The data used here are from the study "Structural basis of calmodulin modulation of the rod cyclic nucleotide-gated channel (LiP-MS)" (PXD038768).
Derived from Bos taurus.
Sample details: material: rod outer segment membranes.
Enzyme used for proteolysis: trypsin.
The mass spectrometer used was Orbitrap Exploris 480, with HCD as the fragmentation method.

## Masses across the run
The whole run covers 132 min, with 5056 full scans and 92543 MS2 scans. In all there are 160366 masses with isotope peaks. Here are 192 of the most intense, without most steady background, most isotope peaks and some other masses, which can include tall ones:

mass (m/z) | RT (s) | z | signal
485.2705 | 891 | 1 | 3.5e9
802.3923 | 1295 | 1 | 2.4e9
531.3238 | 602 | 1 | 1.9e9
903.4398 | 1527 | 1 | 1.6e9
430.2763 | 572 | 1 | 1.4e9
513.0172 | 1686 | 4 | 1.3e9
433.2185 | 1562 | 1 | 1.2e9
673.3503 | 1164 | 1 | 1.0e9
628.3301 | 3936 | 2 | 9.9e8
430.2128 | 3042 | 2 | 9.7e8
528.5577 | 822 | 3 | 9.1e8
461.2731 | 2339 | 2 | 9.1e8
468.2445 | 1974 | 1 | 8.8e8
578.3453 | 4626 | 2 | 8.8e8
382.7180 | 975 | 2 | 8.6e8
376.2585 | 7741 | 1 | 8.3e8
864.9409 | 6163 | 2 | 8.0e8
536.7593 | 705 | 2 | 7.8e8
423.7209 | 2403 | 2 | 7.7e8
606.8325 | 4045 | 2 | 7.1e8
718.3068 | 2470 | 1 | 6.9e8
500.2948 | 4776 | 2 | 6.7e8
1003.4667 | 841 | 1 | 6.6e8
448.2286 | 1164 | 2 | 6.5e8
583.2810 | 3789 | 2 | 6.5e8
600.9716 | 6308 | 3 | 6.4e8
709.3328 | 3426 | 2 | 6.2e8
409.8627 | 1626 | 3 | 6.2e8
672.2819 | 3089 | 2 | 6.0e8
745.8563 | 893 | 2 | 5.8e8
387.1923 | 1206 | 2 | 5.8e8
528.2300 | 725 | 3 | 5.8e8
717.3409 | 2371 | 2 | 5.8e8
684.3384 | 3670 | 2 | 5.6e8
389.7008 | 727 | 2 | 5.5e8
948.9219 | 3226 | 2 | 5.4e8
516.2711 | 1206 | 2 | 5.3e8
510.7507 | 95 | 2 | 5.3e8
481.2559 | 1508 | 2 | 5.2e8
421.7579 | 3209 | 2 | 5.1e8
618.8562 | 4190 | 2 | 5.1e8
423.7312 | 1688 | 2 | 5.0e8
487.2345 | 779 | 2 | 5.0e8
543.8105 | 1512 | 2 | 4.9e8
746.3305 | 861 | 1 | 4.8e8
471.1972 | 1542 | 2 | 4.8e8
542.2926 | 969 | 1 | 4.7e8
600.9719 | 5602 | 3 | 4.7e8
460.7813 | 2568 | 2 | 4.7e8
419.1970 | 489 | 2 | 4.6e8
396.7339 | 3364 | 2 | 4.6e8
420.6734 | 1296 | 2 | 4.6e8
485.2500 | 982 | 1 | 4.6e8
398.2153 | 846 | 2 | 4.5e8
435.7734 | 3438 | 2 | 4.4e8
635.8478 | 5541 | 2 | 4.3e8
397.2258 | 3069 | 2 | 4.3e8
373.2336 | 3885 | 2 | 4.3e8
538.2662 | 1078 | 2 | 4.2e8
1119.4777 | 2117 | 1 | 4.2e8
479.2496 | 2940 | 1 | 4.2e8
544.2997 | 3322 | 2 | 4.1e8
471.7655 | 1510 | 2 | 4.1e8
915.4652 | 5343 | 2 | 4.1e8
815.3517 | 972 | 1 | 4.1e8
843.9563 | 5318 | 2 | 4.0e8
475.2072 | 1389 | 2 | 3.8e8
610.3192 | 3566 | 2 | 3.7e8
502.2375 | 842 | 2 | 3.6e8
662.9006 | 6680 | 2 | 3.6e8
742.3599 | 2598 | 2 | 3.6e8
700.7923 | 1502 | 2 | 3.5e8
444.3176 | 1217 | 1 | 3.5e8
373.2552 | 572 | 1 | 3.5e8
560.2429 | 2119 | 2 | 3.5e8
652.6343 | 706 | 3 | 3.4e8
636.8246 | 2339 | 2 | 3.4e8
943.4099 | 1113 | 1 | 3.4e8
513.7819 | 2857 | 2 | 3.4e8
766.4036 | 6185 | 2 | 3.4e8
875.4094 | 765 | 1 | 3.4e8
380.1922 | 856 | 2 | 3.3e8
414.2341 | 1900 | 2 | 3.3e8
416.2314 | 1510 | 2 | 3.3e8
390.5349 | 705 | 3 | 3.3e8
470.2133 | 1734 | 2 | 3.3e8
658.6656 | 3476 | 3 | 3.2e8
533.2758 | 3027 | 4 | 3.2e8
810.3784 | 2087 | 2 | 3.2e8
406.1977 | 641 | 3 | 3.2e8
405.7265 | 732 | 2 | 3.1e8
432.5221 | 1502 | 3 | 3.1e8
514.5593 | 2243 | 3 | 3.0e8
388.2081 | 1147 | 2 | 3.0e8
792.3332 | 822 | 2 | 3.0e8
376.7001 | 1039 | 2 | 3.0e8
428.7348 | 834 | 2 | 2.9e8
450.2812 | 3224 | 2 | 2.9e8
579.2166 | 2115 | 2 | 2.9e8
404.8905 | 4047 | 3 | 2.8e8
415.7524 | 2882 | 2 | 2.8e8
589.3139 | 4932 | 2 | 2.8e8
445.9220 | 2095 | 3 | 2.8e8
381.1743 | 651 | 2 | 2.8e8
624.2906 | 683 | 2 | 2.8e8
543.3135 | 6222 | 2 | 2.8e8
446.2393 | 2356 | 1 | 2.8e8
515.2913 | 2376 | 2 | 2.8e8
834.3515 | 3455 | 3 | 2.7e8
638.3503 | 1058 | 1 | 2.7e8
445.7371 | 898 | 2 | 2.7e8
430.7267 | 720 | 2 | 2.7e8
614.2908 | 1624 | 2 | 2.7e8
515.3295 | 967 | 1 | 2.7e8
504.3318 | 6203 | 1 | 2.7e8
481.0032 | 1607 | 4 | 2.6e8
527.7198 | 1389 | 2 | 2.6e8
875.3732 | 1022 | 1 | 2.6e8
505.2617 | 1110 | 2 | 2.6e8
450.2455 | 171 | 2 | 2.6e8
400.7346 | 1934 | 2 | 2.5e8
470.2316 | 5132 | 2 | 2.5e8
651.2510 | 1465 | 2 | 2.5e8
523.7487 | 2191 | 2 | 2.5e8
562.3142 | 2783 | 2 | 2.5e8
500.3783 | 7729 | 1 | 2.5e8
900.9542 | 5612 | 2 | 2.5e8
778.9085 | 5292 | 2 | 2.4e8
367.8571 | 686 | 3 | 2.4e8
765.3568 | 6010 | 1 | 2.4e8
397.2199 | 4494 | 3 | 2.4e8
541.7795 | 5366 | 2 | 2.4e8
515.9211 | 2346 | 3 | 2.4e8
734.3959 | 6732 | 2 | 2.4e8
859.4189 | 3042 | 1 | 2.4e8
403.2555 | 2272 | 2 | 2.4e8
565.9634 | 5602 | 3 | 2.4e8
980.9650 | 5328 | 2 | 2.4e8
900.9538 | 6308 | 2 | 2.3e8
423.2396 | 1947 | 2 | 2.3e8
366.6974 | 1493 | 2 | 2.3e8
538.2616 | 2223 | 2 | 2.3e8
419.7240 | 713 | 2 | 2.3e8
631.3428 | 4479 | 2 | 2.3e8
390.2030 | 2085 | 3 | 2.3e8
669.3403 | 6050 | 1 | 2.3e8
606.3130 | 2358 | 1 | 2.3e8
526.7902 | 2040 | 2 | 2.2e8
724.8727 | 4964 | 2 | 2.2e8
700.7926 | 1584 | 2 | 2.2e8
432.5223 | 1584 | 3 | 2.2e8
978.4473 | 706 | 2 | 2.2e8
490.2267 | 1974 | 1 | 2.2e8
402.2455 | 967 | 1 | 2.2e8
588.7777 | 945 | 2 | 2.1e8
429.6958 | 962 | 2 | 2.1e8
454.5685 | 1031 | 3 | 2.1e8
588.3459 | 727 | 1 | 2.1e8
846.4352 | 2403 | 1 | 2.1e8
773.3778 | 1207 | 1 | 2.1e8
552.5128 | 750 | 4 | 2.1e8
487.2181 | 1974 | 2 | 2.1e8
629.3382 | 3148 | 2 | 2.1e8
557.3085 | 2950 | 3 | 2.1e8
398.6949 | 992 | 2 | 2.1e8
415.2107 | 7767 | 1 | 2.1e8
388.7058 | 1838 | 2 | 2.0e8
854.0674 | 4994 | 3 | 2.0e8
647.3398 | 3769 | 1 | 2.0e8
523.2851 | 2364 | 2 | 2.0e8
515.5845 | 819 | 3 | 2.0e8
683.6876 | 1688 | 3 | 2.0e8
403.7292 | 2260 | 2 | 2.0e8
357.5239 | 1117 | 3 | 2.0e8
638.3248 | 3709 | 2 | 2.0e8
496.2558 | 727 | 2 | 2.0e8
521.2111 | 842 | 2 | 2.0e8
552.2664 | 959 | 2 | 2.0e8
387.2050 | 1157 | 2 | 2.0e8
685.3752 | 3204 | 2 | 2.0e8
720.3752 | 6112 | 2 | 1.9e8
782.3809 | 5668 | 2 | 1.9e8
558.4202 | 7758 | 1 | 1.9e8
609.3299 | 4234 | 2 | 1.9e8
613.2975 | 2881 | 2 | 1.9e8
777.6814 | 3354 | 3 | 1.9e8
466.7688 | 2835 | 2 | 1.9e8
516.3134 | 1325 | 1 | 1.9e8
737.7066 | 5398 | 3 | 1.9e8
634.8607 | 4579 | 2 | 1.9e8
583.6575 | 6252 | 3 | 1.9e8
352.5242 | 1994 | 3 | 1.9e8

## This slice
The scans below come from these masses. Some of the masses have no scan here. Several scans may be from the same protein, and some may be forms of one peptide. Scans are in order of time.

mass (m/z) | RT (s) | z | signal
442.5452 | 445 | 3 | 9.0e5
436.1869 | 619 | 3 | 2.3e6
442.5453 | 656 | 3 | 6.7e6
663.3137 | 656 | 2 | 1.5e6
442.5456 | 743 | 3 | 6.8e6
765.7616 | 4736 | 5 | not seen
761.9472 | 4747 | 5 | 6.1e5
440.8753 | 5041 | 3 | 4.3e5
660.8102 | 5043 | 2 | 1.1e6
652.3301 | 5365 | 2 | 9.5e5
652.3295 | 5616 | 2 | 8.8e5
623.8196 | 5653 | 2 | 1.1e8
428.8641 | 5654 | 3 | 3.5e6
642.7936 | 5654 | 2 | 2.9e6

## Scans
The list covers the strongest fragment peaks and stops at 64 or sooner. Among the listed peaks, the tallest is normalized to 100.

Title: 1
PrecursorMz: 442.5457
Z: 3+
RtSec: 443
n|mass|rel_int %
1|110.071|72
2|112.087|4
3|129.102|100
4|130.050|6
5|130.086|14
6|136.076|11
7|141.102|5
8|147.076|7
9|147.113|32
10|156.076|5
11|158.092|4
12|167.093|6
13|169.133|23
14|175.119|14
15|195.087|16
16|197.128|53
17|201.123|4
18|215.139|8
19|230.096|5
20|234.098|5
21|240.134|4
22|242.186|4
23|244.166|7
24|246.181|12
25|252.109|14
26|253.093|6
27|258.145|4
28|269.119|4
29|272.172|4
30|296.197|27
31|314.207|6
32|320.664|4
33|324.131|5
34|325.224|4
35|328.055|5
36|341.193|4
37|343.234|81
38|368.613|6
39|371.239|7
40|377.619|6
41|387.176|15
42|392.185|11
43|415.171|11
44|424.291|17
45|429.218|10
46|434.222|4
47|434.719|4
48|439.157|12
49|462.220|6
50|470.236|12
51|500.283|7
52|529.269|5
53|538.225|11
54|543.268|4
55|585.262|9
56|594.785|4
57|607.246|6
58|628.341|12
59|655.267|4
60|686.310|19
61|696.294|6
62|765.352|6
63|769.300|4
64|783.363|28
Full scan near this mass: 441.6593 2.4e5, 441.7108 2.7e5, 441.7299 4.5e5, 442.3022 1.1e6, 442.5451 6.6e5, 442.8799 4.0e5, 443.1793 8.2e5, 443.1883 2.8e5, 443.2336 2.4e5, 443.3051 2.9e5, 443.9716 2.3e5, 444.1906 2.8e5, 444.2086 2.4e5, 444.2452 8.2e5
What it could be: {"HGGYKPTDEH(cam)K": "leaning, 75%"}
Peak assignments:
147.113 → y1
341.193 → y2
470.236 → y3
585.262 → y4
686.310 → y5
783.363 → y6
392.185 → y6 2+
594.785 → y10 2+
195.087 → b2
252.109 → b3
415.171 → b4
543.268 → b5
320.664 → b6 2+
129.102 → y1-H2O
130.086 → y1-NH3
765.352 → y6-H2O
234.098 → b3-H2O
167.093 → a2
387.176 → a4
439.157 → int DEH(cam)
110.071 → imm(H)
136.076 → imm(Y)

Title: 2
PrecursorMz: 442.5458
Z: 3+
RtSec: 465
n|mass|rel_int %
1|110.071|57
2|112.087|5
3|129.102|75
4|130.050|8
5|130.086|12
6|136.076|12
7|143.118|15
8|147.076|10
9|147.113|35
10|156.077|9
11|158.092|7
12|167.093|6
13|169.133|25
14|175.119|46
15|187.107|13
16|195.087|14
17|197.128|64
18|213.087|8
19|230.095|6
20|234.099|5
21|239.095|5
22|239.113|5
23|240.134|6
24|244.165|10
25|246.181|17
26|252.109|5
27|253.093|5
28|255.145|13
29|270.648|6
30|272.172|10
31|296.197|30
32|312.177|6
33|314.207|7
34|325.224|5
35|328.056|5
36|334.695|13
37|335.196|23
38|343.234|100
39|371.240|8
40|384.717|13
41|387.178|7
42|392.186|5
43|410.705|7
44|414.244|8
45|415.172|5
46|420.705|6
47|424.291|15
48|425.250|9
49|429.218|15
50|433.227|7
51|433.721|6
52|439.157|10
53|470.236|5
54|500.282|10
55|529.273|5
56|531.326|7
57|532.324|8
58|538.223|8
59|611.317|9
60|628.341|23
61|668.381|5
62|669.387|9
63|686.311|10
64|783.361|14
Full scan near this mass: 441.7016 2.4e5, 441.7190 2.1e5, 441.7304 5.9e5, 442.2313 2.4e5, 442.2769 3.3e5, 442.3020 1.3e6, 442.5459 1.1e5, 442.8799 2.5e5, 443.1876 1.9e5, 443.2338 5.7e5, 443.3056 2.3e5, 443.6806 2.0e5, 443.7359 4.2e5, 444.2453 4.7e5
What it could be: {"HGGYKPTDEH(cam)K": "leaning, 65%", "HGGYKPTDE(cam)HK": "doubtful, 10%"}
Peak assignments (top candidate):
147.113 → y1
470.236 → y3
686.311 → y5
783.361 → y6
392.186 → y6 2+
195.087 → b2
252.109 → b3
415.172 → b4
129.102 → y1-H2O
130.086 → y1-NH3
234.099 → b3-H2O
167.093 → a2
387.178 → a4
110.071 → imm(H)
136.076 → imm(Y)

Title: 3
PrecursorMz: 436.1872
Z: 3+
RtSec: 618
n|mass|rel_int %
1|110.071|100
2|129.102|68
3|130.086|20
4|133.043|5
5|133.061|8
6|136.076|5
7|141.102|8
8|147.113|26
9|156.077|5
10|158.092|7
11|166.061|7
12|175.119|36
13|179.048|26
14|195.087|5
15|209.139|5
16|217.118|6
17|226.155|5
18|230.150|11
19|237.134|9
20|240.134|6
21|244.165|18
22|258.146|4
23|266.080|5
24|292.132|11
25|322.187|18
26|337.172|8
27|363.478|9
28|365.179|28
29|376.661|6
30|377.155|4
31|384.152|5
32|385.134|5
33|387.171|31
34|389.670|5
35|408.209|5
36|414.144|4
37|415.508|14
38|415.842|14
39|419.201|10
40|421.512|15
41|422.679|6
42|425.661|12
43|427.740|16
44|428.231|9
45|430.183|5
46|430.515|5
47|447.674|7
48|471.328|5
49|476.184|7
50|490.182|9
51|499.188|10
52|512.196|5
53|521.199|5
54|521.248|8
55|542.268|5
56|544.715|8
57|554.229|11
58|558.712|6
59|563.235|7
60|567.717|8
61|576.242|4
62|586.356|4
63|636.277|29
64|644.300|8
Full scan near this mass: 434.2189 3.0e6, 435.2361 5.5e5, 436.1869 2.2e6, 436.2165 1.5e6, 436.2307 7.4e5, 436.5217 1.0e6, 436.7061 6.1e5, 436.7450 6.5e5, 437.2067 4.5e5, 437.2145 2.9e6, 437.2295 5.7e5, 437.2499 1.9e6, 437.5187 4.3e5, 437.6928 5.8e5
What it could be: {"HGGYKPTDEHK, carrying a calcium ion in place of two protons (+37.947 Da) at an undetermined site": "doubtful, 35%"}
Peak assignments:
147.113 → y1
195.087 → b2
447.674 → b8 2+
512.196 → b9 2+
129.102 → y1-H2O
130.086 → y1-NH3
576.242 → y10-H2O 2+
430.183 → precursor-H2O 3+
430.515 → precursor-NH3 3+
110.071 → imm(H)
136.076 → imm(Y)

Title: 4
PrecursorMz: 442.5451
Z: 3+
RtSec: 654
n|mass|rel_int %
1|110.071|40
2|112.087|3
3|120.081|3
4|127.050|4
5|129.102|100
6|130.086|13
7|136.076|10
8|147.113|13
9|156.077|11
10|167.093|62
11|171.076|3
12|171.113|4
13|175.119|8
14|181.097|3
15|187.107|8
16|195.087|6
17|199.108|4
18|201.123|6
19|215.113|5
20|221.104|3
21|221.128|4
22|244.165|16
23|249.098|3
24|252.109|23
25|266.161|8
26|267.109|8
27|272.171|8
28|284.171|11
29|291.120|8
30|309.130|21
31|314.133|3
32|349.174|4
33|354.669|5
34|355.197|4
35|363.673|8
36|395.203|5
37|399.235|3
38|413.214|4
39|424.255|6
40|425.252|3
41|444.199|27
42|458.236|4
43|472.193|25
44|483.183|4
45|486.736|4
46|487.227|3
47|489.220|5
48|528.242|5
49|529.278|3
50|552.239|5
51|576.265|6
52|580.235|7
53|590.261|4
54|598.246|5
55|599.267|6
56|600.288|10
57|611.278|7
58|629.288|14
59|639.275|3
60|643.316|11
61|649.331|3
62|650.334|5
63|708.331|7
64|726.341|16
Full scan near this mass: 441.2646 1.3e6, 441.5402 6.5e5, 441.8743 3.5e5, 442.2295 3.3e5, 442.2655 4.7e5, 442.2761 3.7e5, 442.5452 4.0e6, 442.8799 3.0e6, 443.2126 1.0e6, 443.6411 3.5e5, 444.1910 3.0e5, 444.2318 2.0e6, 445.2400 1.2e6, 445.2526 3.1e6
What it could be: {"(cam)-HGGYKPTDEHK": "tentative, 55%", "H(cam)GGYKPTDEHK": "doubtful, 30%"}
Peak assignments (top candidate):
147.113 → y1
284.171 → y2
413.214 → y3
528.242 → y4
629.288 → y5
726.341 → y6
363.673 → y6 2+
195.087 → b1
252.109 → b2
309.130 → b3
472.193 → b4
600.288 → b5
349.174 → b6 2+
590.261 → b10 2+
129.102 → y1-H2O
130.086 → y1-NH3
266.161 → y2-H2O
395.203 → y3-H2O
611.278 → y5-H2O
708.331 → y6-H2O
354.669 → y6-H2O 2+
291.120 → b3-H2O
167.093 → a1
444.199 → a4
171.113 → int PT-CO
181.097 → int PT-H2O
199.108 → int PT
249.098 → int EH-H2O
267.109 → int EH
314.133 → int PTD
483.183 → int TDEH
580.235 → int PTDEH
110.071 → imm(H)
136.076 → imm(Y)

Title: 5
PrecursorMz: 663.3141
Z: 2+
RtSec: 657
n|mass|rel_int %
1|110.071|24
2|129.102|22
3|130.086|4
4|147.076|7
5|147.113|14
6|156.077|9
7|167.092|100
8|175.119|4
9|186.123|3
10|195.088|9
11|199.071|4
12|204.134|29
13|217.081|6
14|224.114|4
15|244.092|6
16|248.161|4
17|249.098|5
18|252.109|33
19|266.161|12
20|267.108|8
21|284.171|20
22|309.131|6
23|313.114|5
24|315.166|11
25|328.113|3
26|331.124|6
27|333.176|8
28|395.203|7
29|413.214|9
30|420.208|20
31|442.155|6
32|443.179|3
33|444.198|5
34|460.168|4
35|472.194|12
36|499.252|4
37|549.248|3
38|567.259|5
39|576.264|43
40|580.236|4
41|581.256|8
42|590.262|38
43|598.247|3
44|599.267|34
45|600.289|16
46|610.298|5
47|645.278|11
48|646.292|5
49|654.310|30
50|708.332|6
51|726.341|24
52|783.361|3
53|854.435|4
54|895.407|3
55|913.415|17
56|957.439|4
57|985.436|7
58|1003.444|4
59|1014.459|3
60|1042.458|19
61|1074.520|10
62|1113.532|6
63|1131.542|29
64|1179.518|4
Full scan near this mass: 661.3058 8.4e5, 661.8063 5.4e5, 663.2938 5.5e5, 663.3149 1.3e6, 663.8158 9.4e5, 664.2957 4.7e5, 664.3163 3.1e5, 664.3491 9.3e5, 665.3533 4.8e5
What it could be: {"H(cam)GGYKPTDEHK": "tentative, 45%", "(cam)-HGGYKPTDEHK": "tentative, 45%"}
Peak assignments (top candidate):
147.113 → y1
284.171 → y2
413.214 → y3
726.341 → y6
854.435 → y7
1074.520 → y9
1131.542 → y10
252.109 → b2
309.131 → b3
472.194 → b4
600.289 → b5
913.415 → b8
1042.458 → b9
1179.518 → b10
590.262 → b10 2+
129.102 → y1-H2O
130.086 → y1-NH3
266.161 → y2-H2O
395.203 → y3-H2O
708.332 → y6-H2O
1113.532 → y10-H2O
895.407 → b8-H2O
581.256 → b10-H2O 2+
167.092 → a1
224.114 → a2
444.198 → a4
1014.459 → a9
654.310 → precursor-H2O 2+
199.071 → int TD-H2O
217.081 → int TD
249.098 → int EH-H2O
267.108 → int EH
443.179 → int PTDE
580.236 → int PTDEH
110.071 → imm(H)

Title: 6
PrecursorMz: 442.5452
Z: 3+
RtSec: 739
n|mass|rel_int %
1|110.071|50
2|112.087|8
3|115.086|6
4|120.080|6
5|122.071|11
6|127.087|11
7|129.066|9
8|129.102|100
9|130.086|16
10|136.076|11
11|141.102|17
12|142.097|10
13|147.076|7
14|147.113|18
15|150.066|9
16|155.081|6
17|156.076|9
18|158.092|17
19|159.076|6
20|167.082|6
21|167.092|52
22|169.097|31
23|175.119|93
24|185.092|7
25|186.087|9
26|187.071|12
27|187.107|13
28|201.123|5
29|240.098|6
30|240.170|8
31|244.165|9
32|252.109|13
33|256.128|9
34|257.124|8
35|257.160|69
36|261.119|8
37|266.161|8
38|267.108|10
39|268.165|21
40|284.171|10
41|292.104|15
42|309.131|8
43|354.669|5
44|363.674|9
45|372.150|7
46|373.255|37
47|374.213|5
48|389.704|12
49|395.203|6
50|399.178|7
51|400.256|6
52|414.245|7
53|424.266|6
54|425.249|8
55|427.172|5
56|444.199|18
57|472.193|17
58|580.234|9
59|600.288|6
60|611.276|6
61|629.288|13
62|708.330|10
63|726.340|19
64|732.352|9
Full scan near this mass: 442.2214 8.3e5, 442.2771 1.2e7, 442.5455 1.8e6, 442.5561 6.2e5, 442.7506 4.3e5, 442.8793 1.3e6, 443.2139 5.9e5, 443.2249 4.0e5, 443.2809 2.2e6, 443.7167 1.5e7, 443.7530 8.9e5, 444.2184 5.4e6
What it could be: {"H(cam)GGYKPTDEHK": "tentative, 40%", "(cam)-HGGYKPTDEHK": "doubtful, 35%"}
Peak assignments (top candidate):
147.113 → y1
284.171 → y2
629.288 → y5
726.340 → y6
363.674 → y6 2+
252.109 → b2
309.131 → b3
472.193 → b4
600.288 → b5
129.102 → y1-H2O
130.086 → y1-NH3
266.161 → y2-H2O
395.203 → y3-H2O
611.276 → y5-H2O
708.330 → y6-H2O
354.669 → y6-H2O 2+
167.092 → a1
444.199 → a4
580.234 → int PTDEH
110.071 → imm(H)
136.076 → imm(Y)

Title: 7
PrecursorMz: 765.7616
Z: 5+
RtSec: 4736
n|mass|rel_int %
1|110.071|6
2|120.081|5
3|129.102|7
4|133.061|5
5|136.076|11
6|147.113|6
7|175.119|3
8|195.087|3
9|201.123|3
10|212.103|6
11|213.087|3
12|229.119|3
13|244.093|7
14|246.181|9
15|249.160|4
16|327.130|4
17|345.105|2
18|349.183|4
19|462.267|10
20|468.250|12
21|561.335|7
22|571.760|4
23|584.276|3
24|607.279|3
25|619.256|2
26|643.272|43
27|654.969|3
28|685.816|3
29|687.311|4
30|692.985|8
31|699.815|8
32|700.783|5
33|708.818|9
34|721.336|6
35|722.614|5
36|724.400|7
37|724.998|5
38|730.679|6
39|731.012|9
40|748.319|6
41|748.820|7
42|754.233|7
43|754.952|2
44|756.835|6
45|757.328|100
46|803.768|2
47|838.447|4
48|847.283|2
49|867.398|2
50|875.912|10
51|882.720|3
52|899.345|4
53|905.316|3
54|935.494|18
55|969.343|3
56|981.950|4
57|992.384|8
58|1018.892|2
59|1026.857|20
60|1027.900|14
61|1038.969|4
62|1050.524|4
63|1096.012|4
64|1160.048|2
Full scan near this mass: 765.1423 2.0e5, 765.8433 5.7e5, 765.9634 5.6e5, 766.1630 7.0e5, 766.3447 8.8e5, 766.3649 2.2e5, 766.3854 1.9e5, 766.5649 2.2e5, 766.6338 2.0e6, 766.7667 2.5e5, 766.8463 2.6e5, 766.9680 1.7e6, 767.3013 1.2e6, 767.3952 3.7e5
What it could be: {"HGGYKPTDEH(cam)KTDLNPDNLQGGDDLDPNYVLSSR": "doubtful, 10%", "(cam)-HGGYKPTDEHKTDLNPDNLQGGDDLDPNYVLSSR": "doubtful, 10%", "H(cam)GGYKPTDEHKTDLNPDNLQGGDDLDPNYVLSSR": "doubtful, 5%"}
Peak assignments (top candidate):
175.119 → y1
349.183 → y3
462.267 → y4
561.335 → y5
724.400 → y6
838.447 → y7
935.494 → y8
468.250 → y8 2+
1050.524 → y9
195.087 → b2
875.912 → b15 2+
584.276 → b15 3+
981.950 → b17 2+
654.969 → b17 3+
1038.969 → b18 2+
692.985 → b18 3+
730.679 → b19 3+
867.398 → b15-NH3 2+
327.130 → int NPD
345.105 → int GGDD
110.071 → imm(H)
136.076 → imm(Y)
731.012 → b19 3+ 13C

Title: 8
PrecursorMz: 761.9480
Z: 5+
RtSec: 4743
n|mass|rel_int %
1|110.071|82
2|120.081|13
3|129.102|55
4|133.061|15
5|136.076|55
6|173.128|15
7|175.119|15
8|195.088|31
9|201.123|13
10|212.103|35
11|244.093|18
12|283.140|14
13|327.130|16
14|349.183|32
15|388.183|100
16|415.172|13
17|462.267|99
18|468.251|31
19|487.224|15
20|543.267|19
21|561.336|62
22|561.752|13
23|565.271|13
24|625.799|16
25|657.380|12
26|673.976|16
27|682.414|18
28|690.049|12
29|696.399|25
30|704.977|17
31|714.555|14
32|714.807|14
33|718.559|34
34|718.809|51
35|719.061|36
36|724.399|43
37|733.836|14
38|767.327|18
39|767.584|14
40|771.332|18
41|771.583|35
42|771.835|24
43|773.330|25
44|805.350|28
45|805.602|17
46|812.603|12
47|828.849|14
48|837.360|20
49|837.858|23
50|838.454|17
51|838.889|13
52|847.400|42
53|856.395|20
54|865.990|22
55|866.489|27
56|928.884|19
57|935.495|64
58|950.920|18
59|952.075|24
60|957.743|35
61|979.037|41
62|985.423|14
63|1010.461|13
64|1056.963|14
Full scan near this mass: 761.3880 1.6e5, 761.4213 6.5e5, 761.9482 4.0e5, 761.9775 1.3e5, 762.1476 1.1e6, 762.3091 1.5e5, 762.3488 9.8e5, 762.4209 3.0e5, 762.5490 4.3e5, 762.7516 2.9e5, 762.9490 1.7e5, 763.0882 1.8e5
What it could be: {"HGGYKPTDEHKTDLNPDNLQGGDDLDPNYVLSSR with a potassium ion in place of a proton (+37.956 Da); the site is not settled": "fairly confident, 90%"}
Peak assignments:
175.119 → y1
349.183 → y3
462.267 → y4
561.336 → y5
724.399 → y6
935.495 → y8
468.251 → y8 2+
773.330 → y14 2+
837.360 → y15 2+
950.920 → y17 2+
1056.963 → y19 2+
195.088 → b2
415.172 → b4
543.267 → b5
856.395 → b8
561.752 → b10 2+
625.799 → b11 2+
733.836 → b13 2+
847.400 → b15 2+
565.271 → b15 3+
1010.461 → b18 2+
673.976 → b18 3+
957.743 → b26 3+
828.849 → y15-NH3 2+
838.889 → b15-NH3 2+
173.128 → int LS-CO
201.123 → int LS
212.103 → int NP
327.130 → int NPD
110.071 → imm(H)
136.076 → imm(Y)
837.858 → y15 2+ 13C

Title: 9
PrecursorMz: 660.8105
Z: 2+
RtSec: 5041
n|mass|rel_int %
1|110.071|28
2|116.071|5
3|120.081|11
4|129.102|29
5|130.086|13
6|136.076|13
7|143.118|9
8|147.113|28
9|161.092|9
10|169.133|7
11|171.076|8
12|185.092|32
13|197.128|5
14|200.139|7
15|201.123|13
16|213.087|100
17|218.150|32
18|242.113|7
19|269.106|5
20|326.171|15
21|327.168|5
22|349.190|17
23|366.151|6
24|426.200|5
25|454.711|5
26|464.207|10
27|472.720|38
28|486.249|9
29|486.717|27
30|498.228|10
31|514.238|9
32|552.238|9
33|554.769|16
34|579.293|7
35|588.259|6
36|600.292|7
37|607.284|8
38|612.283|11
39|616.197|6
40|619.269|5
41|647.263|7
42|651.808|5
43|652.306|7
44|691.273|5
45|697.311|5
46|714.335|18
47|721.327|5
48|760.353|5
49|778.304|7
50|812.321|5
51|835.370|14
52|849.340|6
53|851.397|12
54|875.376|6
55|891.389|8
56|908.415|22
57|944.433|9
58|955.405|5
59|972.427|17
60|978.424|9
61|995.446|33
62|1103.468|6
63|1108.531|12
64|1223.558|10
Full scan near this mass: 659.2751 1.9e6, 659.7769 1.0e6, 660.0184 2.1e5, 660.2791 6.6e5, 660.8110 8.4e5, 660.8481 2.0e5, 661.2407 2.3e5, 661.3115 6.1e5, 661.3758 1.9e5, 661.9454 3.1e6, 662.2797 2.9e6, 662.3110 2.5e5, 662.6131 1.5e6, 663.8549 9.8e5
What it could be: {"PDLSGHNNHMAK": "confident, 99%"}
Peak assignments:
147.113 → y1
218.150 → y2
349.190 → y3
486.249 → y4
600.292 → y5
714.335 → y6
851.397 → y7
426.200 → y7 2+
908.415 → y8
454.711 → y8 2+
995.446 → y9
498.228 → y9 2+
1108.531 → y10
554.769 → y10 2+
1223.558 → y11
612.283 → y11 2+
213.087 → b2
326.171 → b3
607.284 → b6
721.327 → b7
835.370 → b8
972.427 → b9
486.717 → b9 2+
1103.468 → b10
552.238 → b10 2+
129.102 → y1-H2O
130.086 → y1-NH3
200.139 → y2-H2O
201.123 → y2-NH3
697.311 → y6-NH3
891.389 → y8-NH3
978.424 → y9-NH3
955.405 → b9-NH3
185.092 → a2
944.433 → a9
651.808 → precursor-H2O 2+
269.106 → int HM
366.151 → int HNN
110.071 → imm(H)
652.306 → precursor-H2O 2+ 13C

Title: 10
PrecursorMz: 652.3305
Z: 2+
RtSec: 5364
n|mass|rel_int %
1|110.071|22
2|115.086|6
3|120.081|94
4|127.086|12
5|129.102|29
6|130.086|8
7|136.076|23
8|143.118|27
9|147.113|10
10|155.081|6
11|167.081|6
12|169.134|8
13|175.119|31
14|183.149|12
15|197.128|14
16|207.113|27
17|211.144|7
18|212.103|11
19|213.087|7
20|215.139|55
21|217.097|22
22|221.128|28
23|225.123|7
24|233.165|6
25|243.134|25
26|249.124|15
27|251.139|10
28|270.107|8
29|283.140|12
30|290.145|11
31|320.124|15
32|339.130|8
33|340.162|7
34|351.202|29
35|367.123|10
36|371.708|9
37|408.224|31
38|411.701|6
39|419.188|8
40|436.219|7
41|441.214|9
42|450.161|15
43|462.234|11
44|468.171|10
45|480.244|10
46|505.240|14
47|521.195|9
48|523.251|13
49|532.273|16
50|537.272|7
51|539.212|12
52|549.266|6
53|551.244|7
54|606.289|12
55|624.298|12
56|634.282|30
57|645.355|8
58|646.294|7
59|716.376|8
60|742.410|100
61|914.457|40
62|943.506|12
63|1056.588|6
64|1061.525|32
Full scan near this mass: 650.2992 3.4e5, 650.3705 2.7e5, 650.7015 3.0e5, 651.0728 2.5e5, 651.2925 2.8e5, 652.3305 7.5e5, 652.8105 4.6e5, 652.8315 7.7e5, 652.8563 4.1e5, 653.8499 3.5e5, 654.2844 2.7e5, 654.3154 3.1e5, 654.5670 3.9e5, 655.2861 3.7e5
What it could be: {"ELFD(cam)PIIEDR": "fairly confident, 90%"}
Peak assignments:
175.119 → y1
290.145 → y2
419.188 → y3
532.273 → y4
645.355 → y5
742.410 → y6
371.708 → y6 2+
914.457 → y7
1061.525 → y8
243.134 → b2
225.123 → b2-H2O
215.139 → a2
120.081 → imm(F)

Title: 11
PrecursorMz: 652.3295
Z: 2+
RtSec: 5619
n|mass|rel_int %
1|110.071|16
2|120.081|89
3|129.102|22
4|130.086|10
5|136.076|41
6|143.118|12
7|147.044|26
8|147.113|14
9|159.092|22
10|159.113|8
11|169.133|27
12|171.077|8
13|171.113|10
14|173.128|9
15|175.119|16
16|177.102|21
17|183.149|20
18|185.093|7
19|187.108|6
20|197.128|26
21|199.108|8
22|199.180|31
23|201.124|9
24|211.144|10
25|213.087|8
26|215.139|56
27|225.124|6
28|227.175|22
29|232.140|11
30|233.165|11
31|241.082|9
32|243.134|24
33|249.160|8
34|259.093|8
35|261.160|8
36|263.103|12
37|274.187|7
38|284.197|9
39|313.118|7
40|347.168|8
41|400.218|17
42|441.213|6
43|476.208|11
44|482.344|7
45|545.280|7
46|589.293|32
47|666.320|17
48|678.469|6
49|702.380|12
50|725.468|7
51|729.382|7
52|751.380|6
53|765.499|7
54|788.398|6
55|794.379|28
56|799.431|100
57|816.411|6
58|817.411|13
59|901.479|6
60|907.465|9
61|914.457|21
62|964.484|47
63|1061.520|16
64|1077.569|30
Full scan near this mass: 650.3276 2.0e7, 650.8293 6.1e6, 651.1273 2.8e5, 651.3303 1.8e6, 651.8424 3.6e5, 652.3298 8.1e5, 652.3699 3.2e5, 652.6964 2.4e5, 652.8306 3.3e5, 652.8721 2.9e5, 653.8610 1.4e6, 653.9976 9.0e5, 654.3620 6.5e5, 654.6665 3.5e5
Same precursor as scan 10, but 4 min later. A modification may sit on another residue here, which would move the fragments between the two sites. Recurring here: that scan's b2, y1, y7 and y8.
What it could be: {"ELFDPIIED(cam)R": "leaning, 70%"}
Peak assignments:
175.119 → y1
347.168 → y2
476.208 → y3
589.293 → y4
702.380 → y5
799.431 → y6
400.218 → y6 2+
914.457 → y7
1061.520 → y8
243.134 → b2
225.124 → b2-H2O
215.139 → a2
120.081 → imm(F)

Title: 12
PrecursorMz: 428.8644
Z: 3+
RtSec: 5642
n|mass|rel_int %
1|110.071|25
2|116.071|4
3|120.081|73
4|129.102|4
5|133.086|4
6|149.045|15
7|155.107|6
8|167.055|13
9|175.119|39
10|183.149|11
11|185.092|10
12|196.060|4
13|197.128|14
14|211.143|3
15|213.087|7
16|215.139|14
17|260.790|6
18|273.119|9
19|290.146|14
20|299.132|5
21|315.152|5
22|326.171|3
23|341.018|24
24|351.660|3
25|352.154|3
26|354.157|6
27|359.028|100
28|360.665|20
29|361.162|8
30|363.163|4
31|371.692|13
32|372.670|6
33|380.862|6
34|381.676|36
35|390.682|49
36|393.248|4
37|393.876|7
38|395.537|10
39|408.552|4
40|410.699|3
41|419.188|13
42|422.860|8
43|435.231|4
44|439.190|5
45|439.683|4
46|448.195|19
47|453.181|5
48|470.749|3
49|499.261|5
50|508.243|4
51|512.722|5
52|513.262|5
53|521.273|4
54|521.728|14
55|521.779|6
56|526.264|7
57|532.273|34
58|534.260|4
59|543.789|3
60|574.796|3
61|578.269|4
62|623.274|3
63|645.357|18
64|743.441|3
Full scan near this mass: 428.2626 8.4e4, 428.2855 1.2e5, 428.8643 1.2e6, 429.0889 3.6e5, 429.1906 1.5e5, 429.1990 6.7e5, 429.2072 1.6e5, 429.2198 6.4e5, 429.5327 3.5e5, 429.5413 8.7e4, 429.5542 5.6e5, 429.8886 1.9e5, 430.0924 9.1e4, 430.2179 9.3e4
Compared with scan 10, the neutral mass is about 19.08 Da lighter. Recurring here: that scan's y1, y2, y3, y4 and y5.
What it could be: {"ELFDPIIEDR and a calcium ion in place of two protons (+37.947 Da), position not fixed by the fragments": "fairly confident, 90%"}
Peak assignments:
175.119 → y1
290.146 → y2
419.188 → y3
532.273 → y4
645.357 → y5
448.195 → y7 2+
299.132 → y7 3+
521.728 → y8 2+
578.269 → y9 2+
273.119 → y2-NH3
439.190 → y7-H2O 2+
439.683 → y7-NH3 2+
512.722 → y8-H2O 2+
215.139 → a2
422.860 → precursor-H2O 3+
120.081 → imm(F)

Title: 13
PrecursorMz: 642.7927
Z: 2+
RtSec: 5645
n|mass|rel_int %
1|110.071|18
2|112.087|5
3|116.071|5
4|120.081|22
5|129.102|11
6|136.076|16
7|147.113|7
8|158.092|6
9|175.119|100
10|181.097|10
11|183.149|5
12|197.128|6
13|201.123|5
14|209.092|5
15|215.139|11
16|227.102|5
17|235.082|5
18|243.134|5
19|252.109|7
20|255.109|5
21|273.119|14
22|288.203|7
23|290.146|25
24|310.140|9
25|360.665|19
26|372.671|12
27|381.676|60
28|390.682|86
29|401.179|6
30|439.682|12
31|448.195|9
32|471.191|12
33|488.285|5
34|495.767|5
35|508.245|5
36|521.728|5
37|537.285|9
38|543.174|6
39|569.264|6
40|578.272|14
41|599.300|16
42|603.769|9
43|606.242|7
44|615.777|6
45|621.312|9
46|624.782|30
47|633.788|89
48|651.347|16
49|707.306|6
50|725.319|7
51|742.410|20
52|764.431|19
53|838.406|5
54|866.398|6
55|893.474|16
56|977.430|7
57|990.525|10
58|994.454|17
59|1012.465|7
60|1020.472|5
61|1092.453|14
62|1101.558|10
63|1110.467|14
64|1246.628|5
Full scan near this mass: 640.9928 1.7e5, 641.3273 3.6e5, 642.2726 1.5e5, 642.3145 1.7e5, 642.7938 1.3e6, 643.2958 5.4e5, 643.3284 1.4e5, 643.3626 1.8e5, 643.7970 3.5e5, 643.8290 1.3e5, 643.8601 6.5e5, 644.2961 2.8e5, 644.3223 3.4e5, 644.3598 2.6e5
The same neutral mass as scan 12, at another charge and at about the same time. Shared peaks include scan 12's y1, y2, y7 2+, y8 2+ and y9 2+.
What it could be: {"ELFDPIIEDR, carrying a calcium ion in place of two protons (+37.947 Da) at an undetermined site": "fairly confident, 90%"}
Peak assignments:
175.119 → y1
290.146 → y2
742.410 → y6
448.195 → y7 2+
521.728 → y8 2+
578.272 → y9 2+
243.134 → b2
543.174 → b4
866.398 → b7
1110.467 → b9
158.092 → y1-NH3
273.119 → y2-NH3
401.179 → y3-H2O
439.682 → y7-NH3 2+
569.264 → y9-H2O 2+
977.430 → b8-H2O
1092.453 → b9-H2O
215.139 → a2
838.406 → a7
633.788 → precursor-H2O 2+
112.087 → imm(R-NH3)
120.081 → imm(F)

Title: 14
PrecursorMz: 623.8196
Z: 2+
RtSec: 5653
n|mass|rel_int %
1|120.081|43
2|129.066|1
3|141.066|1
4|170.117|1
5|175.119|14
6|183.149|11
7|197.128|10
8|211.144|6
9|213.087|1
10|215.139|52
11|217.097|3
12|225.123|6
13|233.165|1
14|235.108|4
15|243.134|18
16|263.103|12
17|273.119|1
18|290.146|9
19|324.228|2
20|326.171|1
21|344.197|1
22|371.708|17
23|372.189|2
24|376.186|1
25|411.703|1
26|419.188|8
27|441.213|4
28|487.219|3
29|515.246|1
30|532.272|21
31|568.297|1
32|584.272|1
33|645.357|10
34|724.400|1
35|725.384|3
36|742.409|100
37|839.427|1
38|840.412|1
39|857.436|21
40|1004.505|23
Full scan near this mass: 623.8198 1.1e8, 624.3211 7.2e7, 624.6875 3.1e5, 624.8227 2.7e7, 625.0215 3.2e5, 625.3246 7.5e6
Compared with scan 10, this peptide measures about 57.02 Da lighter. The peaks in common include that scan's b2, y1, y2, y3, y4, y5, y6 and y6 2+. Moved by the same mass: that scan's y7 to 857.436, y8 to 1004.505.
What it could be: {"ELFDPIIEDR": "confident, 99%"}
Peak assignments:
175.119 → y1
290.146 → y2
419.188 → y3
532.272 → y4
645.357 → y5
742.409 → y6
371.708 → y6 2+
857.436 → y7
1004.505 → y8
243.134 → b2
273.119 → y2-NH3
515.246 → y4-NH3
724.400 → y6-H2O
725.384 → y6-NH3
839.427 → y7-H2O
840.412 → y7-NH3
225.123 → b2-H2O
372.189 → b3-H2O
487.219 → b4-H2O
584.272 → b5-H2O
215.139 → a2
183.149 → int PI-CO
211.144 → int PI
213.087 → int DP
235.108 → int FD-CO
263.103 → int FD
324.228 → int PII
326.171 → int DPI
376.186 → int LFD
568.297 → int PIIED
120.081 → imm(F)

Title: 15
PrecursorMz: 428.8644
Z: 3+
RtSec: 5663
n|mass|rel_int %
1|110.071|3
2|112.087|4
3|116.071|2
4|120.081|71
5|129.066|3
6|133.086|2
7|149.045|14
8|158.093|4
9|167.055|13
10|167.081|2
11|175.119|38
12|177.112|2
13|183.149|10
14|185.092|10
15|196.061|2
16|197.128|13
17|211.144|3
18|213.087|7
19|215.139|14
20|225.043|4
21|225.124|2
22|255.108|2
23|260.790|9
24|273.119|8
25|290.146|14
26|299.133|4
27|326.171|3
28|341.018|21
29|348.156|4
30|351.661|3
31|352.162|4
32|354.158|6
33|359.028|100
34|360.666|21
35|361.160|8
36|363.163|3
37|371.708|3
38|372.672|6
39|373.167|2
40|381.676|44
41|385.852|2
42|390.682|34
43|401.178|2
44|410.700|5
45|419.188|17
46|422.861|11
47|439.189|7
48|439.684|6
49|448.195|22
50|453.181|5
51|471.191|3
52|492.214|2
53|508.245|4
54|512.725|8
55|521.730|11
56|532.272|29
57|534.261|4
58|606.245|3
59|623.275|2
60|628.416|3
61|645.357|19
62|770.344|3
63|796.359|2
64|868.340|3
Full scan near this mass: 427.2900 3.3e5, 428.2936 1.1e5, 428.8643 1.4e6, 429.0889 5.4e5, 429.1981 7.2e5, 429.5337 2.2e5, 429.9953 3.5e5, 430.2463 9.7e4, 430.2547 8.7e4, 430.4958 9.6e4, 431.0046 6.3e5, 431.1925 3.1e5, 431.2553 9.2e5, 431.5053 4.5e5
Same precursor as scan 12 and at about the same time. Recurring here: scan 12's y1, y2, y3, y4, y5, y7 2+, y7 3+ and y8 2+.
What it could be: {"ELFDPIIEDR + a calcium ion in place of two protons (+37.947 Da) (site open)": "fairly confident, 90%"}
Peak assignments:
175.119 → y1
290.146 → y2
419.188 → y3
532.272 → y4
645.357 → y5
371.708 → y6 2+
448.195 → y7 2+
299.133 → y7 3+
521.730 → y8 2+
348.156 → y8 3+
385.852 → y9 3+
158.093 → y1-NH3
273.119 → y2-NH3
401.178 → y3-H2O
439.189 → y7-H2O 2+
439.684 → y7-NH3 2+
512.725 → y8-H2O 2+
225.124 → b2-H2O
215.139 → a2
422.861 → precursor-H2O 3+
183.149 → int PI-CO
211.144 → int PI
112.087 → imm(R-NH3)
120.081 → imm(F)

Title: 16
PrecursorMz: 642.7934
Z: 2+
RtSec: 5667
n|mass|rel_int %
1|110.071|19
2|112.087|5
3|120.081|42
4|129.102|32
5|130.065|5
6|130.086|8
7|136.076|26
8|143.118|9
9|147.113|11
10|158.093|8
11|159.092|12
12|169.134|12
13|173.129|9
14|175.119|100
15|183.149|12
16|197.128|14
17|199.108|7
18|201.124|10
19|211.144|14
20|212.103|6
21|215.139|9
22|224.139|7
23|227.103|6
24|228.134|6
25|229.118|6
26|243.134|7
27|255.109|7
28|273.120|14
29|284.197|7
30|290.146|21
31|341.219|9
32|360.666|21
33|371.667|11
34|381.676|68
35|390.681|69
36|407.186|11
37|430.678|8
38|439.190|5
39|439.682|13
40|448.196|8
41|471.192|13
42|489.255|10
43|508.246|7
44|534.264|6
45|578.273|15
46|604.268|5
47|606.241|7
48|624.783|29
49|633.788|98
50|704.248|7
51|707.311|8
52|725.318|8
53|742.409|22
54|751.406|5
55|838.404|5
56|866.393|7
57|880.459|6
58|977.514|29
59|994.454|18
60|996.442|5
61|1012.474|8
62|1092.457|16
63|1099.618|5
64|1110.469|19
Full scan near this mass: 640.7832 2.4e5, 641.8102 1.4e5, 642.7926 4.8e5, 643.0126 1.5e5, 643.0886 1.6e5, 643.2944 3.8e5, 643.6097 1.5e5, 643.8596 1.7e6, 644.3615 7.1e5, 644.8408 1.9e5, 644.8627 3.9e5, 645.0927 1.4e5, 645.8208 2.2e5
Same neutral mass as scan 12, in a different charge state and at about the same time. Shared peaks include scan 12's y1, y2, y7 2+ and y9 2+.
What it could be: {"ELFDPIIEDR and a calcium ion in place of two protons (+37.947 Da), position not fixed by the fragments": "fairly confident, 90%"}
Peak assignments:
175.119 → y1
290.146 → y2
742.409 → y6
448.196 → y7 2+
578.273 → y9 2+
243.134 → b2
866.393 → b7
1110.469 → b9
158.093 → y1-NH3
273.120 → y2-NH3
439.190 → y7-H2O 2+
439.682 → y7-NH3 2+
1092.457 → b9-H2O
215.139 → a2
838.404 → a7
633.788 → precursor-H2O 2+
112.087 → imm(R-NH3)
120.081 → imm(F)

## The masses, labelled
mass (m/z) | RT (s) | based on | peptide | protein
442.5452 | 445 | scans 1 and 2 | HGGYKPTDEH(cam)K (uncertain) | CKB, if the peptide is right
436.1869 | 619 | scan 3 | HGGYKPTDEHK with a calcium ion in place of two protons (+37.947 Da); the site is not settled (only a guess) | CKB, if the peptide is right
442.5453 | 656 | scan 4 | (cam)-HGGYKPTDEHK (site uncertain) | CKB
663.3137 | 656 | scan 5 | H(cam)GGYKPTDEHK (site uncertain) | CKB
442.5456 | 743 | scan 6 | H(cam)GGYKPTDEHK (only a guess) | CKB, if the peptide is right
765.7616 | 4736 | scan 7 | HGGYKPTDEH(cam)KTDLNPDNLQGGDDLDPNYVLSSR (only a guess) | CKB, if the peptide is right
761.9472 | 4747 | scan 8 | HGGYKPTDEHKTDLNPDNLQGGDDLDPNYVLSSR with a potassium ion in place of a proton (+37.956 Da); the site is not settled | CKB
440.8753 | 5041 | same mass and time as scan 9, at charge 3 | PDLSGHNNHMAK | CKB
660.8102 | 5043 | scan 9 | PDLSGHNNHMAK | CKB
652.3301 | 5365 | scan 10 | ELFD(cam)PIIEDR | CKB
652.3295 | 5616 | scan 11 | ELFDPIIED(cam)R (uncertain) | CKB, if the peptide is right
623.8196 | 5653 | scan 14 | ELFDPIIEDR | CKB
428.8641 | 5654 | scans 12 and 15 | ELFDPIIEDR with a calcium ion in place of two protons (+37.947 Da); the site is not settled | CKB
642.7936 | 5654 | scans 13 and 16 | ELFDPIIEDR and a calcium ion in place of two protons (+37.947 Da), position not fixed by the fragments | CKB

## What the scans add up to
- Scans 4, 5, 8, 9, 10, 12, 13, 14, 15 and 16: 4 peptides of Creatine kinase B-type (CKB, Q5EA61). These scans cover residues 21-32 and 87-130 of its 381 residues. Scans 1, 2, 3, 6, 7 and 11 may belong here too.